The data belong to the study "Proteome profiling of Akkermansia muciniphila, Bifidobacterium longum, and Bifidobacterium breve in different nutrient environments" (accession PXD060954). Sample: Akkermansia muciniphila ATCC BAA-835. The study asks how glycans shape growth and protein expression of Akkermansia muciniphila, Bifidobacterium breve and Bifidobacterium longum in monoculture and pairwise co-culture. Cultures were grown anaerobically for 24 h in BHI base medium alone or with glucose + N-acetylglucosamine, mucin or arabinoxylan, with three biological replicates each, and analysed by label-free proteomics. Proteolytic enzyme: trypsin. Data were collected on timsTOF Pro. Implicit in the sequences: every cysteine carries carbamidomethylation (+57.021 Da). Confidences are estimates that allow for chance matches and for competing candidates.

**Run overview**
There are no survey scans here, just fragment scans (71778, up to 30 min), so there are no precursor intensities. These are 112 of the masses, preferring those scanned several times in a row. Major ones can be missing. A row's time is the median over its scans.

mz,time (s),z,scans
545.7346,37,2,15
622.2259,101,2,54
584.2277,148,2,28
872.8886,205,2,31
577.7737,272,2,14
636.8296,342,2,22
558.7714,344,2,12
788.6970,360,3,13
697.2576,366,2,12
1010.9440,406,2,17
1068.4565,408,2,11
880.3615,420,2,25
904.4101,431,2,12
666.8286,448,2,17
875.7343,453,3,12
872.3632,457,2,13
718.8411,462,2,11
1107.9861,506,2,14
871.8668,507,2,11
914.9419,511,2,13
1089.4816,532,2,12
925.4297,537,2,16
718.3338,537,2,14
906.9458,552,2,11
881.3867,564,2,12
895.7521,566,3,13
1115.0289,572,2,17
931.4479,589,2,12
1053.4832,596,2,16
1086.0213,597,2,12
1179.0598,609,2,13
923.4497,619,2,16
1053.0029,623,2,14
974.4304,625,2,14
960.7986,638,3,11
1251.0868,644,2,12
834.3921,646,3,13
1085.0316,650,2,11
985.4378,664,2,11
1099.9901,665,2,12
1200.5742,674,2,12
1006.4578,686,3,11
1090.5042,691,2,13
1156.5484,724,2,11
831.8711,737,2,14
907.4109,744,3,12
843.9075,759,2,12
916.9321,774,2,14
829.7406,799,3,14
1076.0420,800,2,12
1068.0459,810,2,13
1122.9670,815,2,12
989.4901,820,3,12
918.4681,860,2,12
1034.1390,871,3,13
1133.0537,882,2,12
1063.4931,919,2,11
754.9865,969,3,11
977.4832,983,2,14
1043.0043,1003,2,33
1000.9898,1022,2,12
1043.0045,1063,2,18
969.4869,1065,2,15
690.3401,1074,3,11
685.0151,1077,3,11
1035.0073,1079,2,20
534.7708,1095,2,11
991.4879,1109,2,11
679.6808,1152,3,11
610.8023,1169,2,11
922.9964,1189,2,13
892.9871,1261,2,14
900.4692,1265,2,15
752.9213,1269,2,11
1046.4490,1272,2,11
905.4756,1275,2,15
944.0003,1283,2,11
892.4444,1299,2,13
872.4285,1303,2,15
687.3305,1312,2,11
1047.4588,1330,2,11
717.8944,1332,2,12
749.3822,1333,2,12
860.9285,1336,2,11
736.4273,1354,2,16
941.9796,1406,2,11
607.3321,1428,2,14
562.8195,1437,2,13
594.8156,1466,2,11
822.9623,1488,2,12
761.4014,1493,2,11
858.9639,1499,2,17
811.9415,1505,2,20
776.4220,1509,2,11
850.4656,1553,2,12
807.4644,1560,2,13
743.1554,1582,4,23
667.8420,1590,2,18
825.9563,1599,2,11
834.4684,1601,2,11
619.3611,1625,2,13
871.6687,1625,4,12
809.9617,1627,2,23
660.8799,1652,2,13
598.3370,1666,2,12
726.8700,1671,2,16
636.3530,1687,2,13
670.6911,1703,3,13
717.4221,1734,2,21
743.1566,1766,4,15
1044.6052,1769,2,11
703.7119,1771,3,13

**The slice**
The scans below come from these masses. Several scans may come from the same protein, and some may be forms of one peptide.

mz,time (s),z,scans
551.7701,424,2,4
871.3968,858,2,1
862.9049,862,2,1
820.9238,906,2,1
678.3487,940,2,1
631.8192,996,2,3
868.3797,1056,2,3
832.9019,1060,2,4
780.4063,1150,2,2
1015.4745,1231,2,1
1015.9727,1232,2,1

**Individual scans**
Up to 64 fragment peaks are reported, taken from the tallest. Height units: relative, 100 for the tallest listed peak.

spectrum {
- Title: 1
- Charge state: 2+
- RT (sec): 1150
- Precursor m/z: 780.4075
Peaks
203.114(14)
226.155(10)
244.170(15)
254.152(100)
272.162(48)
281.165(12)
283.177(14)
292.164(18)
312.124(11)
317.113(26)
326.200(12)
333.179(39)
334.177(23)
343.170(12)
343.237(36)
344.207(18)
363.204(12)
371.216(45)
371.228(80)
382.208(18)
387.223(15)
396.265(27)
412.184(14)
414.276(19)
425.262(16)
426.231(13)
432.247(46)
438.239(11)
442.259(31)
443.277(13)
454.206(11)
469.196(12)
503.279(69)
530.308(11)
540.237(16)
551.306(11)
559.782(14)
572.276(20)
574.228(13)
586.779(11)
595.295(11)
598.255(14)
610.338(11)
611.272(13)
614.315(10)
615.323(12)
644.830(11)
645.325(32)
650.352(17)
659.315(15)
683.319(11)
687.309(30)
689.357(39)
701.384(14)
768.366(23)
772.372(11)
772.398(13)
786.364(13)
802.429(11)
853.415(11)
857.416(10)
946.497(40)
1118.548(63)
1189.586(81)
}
Peak labels: 333.179 y3+ +GEK, 432.247 y4+ +V, 503.279 y5+ +A, 689.357 y6+ +W, 946.497 y9+ +GSI, 1118.548 y11+ +GD, 559.782 y11++, 1189.586 y12+ +A, 595.295 y12++, 644.830 y13++ +V, 701.384 y14++ +L, 272.162 b3+ +GTL, 371.228 b4+ +V, 442.259 b5+ +A, 614.315 b7+ +GD, 586.779 y12-NH3++, 254.152 b3-H2O+, 244.170 a3+, 343.237 a4+
Leading candidate: GTLVAGDGSIWAVGEK (confidence 0.99)
From: Two component regulator propeller domain protein (Amuc_0371, B2UN98)

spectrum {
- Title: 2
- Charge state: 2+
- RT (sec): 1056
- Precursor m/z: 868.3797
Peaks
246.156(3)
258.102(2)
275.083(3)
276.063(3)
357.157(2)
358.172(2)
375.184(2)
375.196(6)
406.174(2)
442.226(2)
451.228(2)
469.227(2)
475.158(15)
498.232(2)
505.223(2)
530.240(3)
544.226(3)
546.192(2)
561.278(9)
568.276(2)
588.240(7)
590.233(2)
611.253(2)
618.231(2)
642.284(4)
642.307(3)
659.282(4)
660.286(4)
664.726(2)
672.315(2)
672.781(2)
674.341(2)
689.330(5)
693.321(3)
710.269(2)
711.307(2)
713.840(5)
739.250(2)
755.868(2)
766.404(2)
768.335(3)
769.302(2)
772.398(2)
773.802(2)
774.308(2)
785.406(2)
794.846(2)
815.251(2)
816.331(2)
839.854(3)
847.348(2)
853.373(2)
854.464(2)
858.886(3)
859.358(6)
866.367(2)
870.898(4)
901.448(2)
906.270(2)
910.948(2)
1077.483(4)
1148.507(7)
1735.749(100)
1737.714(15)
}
Peak labels: 246.156 y2+ +AR, 375.196 y3+ +E, 561.278 y4+ +W, 689.330 y5+ +Q, 1077.483 y8+ +DCL, 1148.507 y9+ +A, 711.307 y11++ +CL, 768.335 y13++ +GG, 258.102 b3+ +AEG, 475.158 b5+ +GC, 588.240 b6+ +L, 659.282 b7+ +A, 774.308 b8+ +D, 358.172 y3-NH3+, 672.315 y5-NH3+, 785.406 y6-NH3+, 530.240 y8-H2O++, 859.358 p-H2O++, 1735.749 p+
Leading candidate: AEGGCLADCLQWEAR (confidence 0.99)
From: Two component regulator propeller domain protein (Amuc_0371, B2UN98)

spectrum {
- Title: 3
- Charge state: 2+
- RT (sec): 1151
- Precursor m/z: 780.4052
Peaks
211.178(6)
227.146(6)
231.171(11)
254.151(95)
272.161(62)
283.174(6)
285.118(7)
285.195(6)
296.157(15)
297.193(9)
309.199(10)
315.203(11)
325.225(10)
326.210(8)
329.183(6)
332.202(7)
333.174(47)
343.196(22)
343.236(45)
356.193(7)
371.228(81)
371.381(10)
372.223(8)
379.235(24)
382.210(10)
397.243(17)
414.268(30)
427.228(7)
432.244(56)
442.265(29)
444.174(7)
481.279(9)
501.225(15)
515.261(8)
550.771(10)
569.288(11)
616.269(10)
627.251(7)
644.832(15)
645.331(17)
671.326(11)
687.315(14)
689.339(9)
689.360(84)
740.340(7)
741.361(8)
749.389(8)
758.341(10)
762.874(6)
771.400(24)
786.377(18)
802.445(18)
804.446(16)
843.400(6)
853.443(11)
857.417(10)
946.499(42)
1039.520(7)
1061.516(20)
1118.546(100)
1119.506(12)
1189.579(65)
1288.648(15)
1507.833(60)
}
The same precursor as scan 1 and at about the same time. Shared peaks include scan 1's b5+, y3+, y4+, y6+, y9+, y11+, y12+ and y13++.
Peak labels: 333.174 y3+ +GEK, 432.244 y4+ +V, 689.360 y6+ +WA, 802.445 y7+ +I, 946.499 y9+ +GS, 1061.516 y10+ +D, 1118.546 y11+ +G, 1189.579 y12+ +A, 1288.648 y13+ +V, 644.832 y13++, 272.161 b3+ +GTL, 371.228 b4+ +V, 442.265 b5+ +A, 671.326 b8+ +GDG, 550.771 y11-H2O++, 254.151 b3-H2O+, 481.279 b6-H2O+, 853.443 b10-H2O+, 1039.520 b11-H2O+, 343.236 a4+, 414.268 a5+, 771.400 p-H2O++, 645.331 y13++ isotope
Leading candidate: GTLVAGDGSIWAVGEK (confidence 0.99)
From: Two component regulator propeller domain protein (Amuc_0371, B2UN98)

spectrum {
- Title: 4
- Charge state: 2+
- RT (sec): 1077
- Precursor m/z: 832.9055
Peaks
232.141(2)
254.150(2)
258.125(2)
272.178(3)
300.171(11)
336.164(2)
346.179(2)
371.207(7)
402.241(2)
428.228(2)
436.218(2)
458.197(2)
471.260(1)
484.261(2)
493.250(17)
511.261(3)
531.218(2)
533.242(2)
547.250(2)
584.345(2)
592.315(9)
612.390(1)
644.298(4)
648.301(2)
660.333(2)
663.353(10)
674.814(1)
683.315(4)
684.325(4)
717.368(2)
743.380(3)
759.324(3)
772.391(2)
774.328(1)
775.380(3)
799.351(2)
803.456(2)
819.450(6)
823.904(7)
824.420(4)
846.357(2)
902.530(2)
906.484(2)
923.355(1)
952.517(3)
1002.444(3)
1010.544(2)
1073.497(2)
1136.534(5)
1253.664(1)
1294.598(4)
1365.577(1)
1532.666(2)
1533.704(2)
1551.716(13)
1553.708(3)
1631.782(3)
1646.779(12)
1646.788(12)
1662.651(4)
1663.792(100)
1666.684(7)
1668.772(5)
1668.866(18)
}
Peak labels: 232.141 y2+ +GR, 346.179 y3+ +N, 493.250 y4+ +F, 592.315 y5+ +V, 663.353 y6+ +A, 819.450 y8+ +GV, 906.484 y9+ +S, 511.261 y10++ +D, 1136.534 y11+ +D, 1294.598 y13+ +GT, 683.315 y14++ +A, 1551.716 y15+ +W, 300.171 b2+ +IW, 371.207 b3+ +A, 428.228 b4+ +G, 644.298 b6+ +TD, 759.324 b7+ +D, 846.357 b8+ +S, 1002.444 b10+ +GV, 1073.497 b11+ +A, 674.814 y14-NH3++, 1533.704 y15-H2O+, 272.178 a2+, 823.904 p-H2O++
Leading candidate: IWAGTDDSGVAVFNGR (confidence 0.99)
From: Two component regulator propeller domain protein (Amuc_0371, B2UN98)

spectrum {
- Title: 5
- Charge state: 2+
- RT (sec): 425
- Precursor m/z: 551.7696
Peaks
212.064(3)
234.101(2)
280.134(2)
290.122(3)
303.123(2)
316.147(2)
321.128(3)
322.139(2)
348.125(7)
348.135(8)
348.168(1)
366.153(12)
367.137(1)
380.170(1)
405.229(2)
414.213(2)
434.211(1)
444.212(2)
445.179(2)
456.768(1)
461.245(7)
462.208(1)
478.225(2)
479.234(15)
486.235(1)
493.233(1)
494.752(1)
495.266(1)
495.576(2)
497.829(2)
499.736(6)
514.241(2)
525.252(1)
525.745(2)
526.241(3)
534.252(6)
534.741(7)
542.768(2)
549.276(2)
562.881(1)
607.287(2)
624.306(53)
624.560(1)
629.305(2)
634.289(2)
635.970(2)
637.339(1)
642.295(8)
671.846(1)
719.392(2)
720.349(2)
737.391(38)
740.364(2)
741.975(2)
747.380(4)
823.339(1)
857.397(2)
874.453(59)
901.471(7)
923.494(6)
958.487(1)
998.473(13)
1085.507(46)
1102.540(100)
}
Peak labels: 461.245 y5+, 624.306 y6+ +Y, 737.391 y7+ +L, 874.453 y8+ +H, 494.752 y9++ +N, 366.153 b3+ +NNH, 479.234 b4+ +L, 642.295 b5+ +Y, 857.397 b8+ +GSA, 444.212 y5-NH3+, 607.287 y6-NH3+, 719.392 y7-H2O+, 486.235 y9-NH3++, 212.064 b2-NH3+, 348.135 b3-H2O+, 462.208 b4-NH3+, 542.768 p-H2O++, 1102.540 p+, 414.213 internal-HLY
Leading candidate: NNHLYGSAAR (confidence 0.99)
From: Two component regulator propeller domain protein (Amuc_0371, B2UN98)

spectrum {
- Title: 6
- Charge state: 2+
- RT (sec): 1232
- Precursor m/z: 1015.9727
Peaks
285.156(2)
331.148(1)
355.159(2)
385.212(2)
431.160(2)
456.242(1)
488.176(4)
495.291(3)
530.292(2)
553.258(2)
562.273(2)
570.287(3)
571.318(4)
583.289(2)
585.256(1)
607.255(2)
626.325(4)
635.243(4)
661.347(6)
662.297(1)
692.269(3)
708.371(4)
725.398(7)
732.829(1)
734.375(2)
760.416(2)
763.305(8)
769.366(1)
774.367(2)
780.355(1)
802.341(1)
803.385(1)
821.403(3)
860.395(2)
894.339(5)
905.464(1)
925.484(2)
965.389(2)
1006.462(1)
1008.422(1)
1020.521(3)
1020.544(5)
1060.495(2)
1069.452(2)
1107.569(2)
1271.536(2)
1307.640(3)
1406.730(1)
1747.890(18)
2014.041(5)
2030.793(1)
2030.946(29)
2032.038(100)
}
Peak labels: 571.318 y5+, 734.375 y6+ +Y, 821.403 y7+ +S, 385.212 b4+, 860.395 b8+, 1006.462 p-H2O++
Leading candidate: ELAASMEQWYSYPVEAR via the M+1 peak (confidence 0.70); anything else (confidence 0.30)
From: Two component regulator propeller domain protein (Amuc_0371, B2UN98), if the peptide is right

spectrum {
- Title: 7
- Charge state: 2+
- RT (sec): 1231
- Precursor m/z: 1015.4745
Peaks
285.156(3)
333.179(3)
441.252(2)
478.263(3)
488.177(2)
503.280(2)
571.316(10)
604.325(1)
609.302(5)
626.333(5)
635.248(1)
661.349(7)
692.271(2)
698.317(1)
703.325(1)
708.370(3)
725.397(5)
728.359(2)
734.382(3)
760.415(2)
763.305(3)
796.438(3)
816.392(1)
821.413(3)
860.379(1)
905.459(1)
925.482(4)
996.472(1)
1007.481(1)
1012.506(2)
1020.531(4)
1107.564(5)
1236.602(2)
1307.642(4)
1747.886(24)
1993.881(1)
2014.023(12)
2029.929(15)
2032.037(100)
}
Peak labels: 571.316 y5+, 734.382 y6+ +Y, 821.413 y7+ +S, 860.379 b8+, 2029.929 p+
Leading candidate: ELAASMEQWYSYPVEAR (confidence 0.90)
From: Two component regulator propeller domain protein (Amuc_0371, B2UN98)

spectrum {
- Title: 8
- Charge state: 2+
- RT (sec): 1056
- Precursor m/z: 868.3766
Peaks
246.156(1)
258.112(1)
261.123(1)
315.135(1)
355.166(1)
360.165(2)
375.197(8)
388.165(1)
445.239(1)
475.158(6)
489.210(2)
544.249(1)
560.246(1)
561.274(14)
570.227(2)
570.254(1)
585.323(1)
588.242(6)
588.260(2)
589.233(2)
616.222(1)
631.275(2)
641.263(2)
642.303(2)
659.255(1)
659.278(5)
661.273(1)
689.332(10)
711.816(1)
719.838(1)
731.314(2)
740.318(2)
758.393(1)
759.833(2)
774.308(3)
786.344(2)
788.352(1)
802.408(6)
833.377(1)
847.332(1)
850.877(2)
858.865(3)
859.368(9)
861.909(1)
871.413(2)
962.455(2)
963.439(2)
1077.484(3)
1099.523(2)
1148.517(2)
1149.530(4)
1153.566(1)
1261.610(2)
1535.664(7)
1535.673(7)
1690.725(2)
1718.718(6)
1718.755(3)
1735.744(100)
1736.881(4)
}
The same precursor as scan 2 and at about the same time. Recurring here: that scan's b7+, b8+, y2+, y3+, y4+, y5+, y8+ and y9+.
Peak labels: 246.156 y2+ +AR, 375.197 y3+ +E, 561.274 y4+ +W, 689.332 y5+ +Q, 802.408 y6+ +L, 962.455 y7+ +C, 1077.484 y8+ +D, 1148.517 y9+ +A, 1261.610 y10+ +L, 1535.673 y13+ +GGC, 258.112 b3+ +AEG, 315.135 b4+ +G, 475.158 b5+ +C, 588.242 b6+ +L, 659.278 b7+ +A, 774.308 b8+ +D, 544.249 y4-NH3+, 731.314 y12-NH3++, 759.833 y13-NH3++, 570.227 b6-H2O+, 641.263 b7-H2O+, 560.246 a6+, 859.368 p-H2O++, 1735.744 p+, 388.165 internal-GGCL, 588.260 internal-CLQW
Leading candidate: AEGGCLADCLQWEAR (confidence 0.99)
From: Two component regulator propeller domain protein (Amuc_0371, B2UN98)

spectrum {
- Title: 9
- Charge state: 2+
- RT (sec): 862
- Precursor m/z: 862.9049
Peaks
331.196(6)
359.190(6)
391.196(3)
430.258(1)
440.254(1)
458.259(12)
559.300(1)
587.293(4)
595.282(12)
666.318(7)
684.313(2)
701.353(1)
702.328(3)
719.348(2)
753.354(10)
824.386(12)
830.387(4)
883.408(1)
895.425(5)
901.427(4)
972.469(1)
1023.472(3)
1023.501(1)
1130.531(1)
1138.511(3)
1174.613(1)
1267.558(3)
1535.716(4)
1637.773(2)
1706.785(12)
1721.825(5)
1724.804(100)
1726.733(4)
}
Peak labels: 391.196 y3+ +DTR, 595.282 y5+ +GF, 666.318 y6+ +A, 753.354 y7+ +S, 824.386 y8+ +A, 895.425 y9+ +A, 1023.472 y10+ +Q, 1138.511 y11+ +D, 1267.558 y12+ +E, 1637.773 y16+, 359.190 b4+, 458.259 b5+ +V, 702.328 b7+ +ED, 830.387 b8+ +Q, 901.427 b9+ +A, 972.469 b10+ +A, 1130.531 b12+ +SA, 440.254 b5-H2O+, 684.313 b7-H2O+, 883.408 b9-H2O+, 331.196 a4+, 1724.804 p+
Leading candidate: STGLVEDQAASAGFDTR (confidence 0.99)
From: Two component regulator propeller domain protein (Amuc_0371, B2UN98)

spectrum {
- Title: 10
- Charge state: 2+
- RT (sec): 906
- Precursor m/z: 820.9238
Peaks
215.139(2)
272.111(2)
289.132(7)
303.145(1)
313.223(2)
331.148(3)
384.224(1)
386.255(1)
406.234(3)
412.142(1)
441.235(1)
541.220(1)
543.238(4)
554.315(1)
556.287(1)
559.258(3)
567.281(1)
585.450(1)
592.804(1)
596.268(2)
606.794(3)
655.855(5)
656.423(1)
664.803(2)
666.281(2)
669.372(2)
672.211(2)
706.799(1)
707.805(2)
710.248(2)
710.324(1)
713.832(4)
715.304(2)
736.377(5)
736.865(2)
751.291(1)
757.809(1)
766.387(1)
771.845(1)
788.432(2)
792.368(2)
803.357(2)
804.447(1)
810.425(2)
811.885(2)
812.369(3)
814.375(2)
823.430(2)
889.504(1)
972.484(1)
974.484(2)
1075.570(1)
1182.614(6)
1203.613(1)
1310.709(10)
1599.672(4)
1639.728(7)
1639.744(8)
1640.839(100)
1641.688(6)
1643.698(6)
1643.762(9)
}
Peak labels: 567.281 y4+, 972.484 y7+ +YEL, 1182.614 y9+ +PL, 1310.709 y10+ +K, 655.855 y10++, 331.148 b3+ +AVC, 556.287 b5+ +KP, 669.372 b6+ +L, 441.235 b4-H2O+, 592.804 b10-H2O++, 303.145 a3+, 1640.839 p+
Leading candidate: AVCKPLYELQYTR (confidence 0.90)
From: Two component regulator propeller domain protein (Amuc_0371, B2UN98)

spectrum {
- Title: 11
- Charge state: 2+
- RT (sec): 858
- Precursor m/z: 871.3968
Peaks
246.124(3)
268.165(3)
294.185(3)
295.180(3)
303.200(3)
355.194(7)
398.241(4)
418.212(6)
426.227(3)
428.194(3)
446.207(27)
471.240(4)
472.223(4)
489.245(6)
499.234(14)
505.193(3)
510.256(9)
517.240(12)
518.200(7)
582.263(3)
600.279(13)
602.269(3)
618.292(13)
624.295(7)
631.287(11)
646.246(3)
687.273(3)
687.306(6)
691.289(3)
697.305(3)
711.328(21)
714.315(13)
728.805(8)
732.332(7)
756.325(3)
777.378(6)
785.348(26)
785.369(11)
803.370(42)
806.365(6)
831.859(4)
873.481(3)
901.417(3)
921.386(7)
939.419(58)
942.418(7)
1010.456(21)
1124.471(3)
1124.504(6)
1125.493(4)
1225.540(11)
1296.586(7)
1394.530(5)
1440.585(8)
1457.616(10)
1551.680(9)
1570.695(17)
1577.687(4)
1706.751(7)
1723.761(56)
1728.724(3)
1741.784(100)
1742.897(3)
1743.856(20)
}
Peak labels: 294.185 y2+ +FK, 510.256 y4+ +SE, 624.295 y5+ +N, 711.328 y6+ +S, 939.419 y8+ +PM, 1010.456 y9+ +A, 1124.504 y10+ +N, 1225.540 y11+ +T, 1296.586 y12+ +A, 728.805 y13++ +C, 785.348 y14++ +L, 446.207 b4+, 517.240 b5+ +A, 618.292 b6+ +T, 732.332 b7+ +N, 803.370 b8+ +A, 1551.680 y14-H2O+, 268.165 b3-H2O+, 428.194 b4-H2O+, 499.234 b5-H2O+, 600.279 b6-H2O+, 714.315 b7-H2O+, 785.369 b8-H2O+, 1577.687 b15-H2O+, 418.212 a4+, 489.245 a5+, 1741.784 p+, 646.246 internal-PMSNSE
Leading candidate: ATLCATNAPMSNSEFK (confidence 0.99)
From: Two component regulator propeller domain protein (Amuc_0371, B2UN98)

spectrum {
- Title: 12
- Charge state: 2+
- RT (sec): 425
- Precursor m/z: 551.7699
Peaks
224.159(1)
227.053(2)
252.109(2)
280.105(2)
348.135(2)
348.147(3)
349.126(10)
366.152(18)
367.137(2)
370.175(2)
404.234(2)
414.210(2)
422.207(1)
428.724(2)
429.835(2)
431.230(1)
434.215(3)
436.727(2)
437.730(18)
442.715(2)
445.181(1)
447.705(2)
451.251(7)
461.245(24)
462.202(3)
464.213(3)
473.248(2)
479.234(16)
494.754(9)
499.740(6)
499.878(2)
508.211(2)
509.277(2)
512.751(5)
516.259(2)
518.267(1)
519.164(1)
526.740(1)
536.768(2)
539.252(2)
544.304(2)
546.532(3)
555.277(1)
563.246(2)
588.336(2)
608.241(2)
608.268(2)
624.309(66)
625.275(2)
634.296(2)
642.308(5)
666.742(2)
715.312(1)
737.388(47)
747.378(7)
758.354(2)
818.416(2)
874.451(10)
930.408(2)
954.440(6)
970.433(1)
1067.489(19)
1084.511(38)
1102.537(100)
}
The same precursor as scan 5 and at about the same time. Shared peaks include that scan's b3+, b4+, b5+, y5+, y6+, y7+, y8+ and y9++.
Peak labels: 461.245 y5+, 624.309 y6+ +Y, 737.388 y7+ +L, 874.451 y8+ +H, 437.730 y8++, 494.754 y9++ +N, 366.152 b3+ +NNH, 479.234 b4+ +L, 642.308 b5+ +Y, 428.724 y8-H2O++, 348.147 b3-H2O+, 349.126 b3-NH3+, 462.202 b4-NH3+, 625.275 b5-NH3+, 1102.537 p+, 252.109 internal-NH, 414.210 internal-HLY
Leading candidate: NNHLYGSAAR (confidence 0.99)
From: Two component regulator propeller domain protein (Amuc_0371, B2UN98)

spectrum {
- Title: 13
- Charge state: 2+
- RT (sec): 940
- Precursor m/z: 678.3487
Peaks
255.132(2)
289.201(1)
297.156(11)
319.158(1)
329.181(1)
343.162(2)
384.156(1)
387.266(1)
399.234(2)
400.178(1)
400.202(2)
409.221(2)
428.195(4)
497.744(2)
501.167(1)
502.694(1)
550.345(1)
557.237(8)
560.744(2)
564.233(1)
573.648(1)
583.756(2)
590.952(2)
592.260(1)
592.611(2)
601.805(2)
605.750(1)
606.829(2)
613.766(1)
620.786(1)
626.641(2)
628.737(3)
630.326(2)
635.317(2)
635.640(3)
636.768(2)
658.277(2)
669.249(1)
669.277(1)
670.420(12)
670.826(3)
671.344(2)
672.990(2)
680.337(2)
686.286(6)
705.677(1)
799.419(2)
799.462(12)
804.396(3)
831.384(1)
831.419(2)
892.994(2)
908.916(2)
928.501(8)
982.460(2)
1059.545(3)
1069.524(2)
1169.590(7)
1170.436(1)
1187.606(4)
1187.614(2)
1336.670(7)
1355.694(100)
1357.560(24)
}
Peak labels: 387.266 y3+ +VLR, 670.420 y6+ +PSV, 799.462 y7+ +E, 928.501 y8+ +E, 1059.545 y9+ +M, 1187.606 y10+ +Q, 297.156 b3+ +PAQ, 428.195 b4+ +M, 557.237 b5+ +E, 686.286 b6+ +E, 1169.590 y10-H2O+, 669.249 b6-NH3+, 400.202 a4+, 1355.694 p+
Leading candidate: PAQMEEPSVVLR (confidence 0.99)
From: Two component regulator propeller domain protein (Amuc_0371, B2UN98)

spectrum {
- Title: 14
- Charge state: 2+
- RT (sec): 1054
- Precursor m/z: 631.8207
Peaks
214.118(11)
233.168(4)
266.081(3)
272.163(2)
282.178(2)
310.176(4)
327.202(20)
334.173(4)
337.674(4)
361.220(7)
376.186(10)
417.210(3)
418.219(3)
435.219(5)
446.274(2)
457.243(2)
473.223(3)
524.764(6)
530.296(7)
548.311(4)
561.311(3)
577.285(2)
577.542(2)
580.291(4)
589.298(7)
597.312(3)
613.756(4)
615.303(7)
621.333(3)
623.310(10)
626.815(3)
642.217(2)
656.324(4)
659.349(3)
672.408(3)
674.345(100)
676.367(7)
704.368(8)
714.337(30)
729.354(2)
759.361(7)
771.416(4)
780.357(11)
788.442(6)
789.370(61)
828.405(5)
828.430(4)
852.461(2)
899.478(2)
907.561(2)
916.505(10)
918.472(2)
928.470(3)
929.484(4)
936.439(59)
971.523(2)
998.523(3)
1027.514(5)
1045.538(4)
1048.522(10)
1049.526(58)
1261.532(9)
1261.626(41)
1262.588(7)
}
Peak labels: 361.220 y3+ +SVR, 577.285 y5+ +TD, 674.345 y6+ +P, 337.674 y6++, 789.370 y7+ +D, 936.439 y8+ +F, 1049.526 y9+ +L, 214.118 b2+ +NV, 327.202 b3+ +L, 589.298 b5+ +FD, 656.324 y6-H2O+, 310.176 b3-NH3+, 457.243 b4-NH3+, 623.310 p-NH3++, 376.186 internal-LFD
Leading candidate: NVLFDPTDSVR (confidence 0.99)
From: Two component regulator propeller domain protein (Amuc_0371, B2UN98)

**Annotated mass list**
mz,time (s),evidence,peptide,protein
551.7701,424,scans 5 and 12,NNHLYGSAAR,Two component regulator propeller domain protein (B2UN98)
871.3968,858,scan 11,ATLCATNAPMSNSEFK,Two component regulator propeller domain protein (B2UN98)
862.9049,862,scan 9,STGLVEDQAASAGFDTR,Two component regulator propeller domain protein (B2UN98)
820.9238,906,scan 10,AVCKPLYELQYTR,Two component regulator propeller domain protein (B2UN98)
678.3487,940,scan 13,PAQMEEPSVVLR,Two component regulator propeller domain protein (B2UN98)
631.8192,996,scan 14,NVLFDPTDSVR,Two component regulator propeller domain protein (B2UN98)
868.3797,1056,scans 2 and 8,AEGGCLADCLQWEAR,Two component regulator propeller domain protein (B2UN98)
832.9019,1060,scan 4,IWAGTDDSGVAVFNGR,Two component regulator propeller domain protein (B2UN98)
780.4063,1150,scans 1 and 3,GTLVAGDGSIWAVGEK,Two component regulator propeller domain protein (B2UN98)
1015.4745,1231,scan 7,ELAASMEQWYSYPVEAR,Two component regulator propeller domain protein (B2UN98)
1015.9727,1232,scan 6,ELAASMEQWYSYPVEAR via the M+1 peak (uncertain),"Two component regulator propeller domain protein (B2UN98), if the peptide is right"

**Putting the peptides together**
- Scans 1, 2, 3, 4, 5, 7, 8, 9, 10, 11, 12, 13 and 14: 10 peptides of Two component regulator propeller domain protein (Amuc_0371, B2UN98). These scans cover residues 46-61, 104-119, 171-187, 282-291, 397-408, 445-460, 515-525, 612-628, 713-725 and 752-766 of its 858 residues. Scan 6 may belong here too.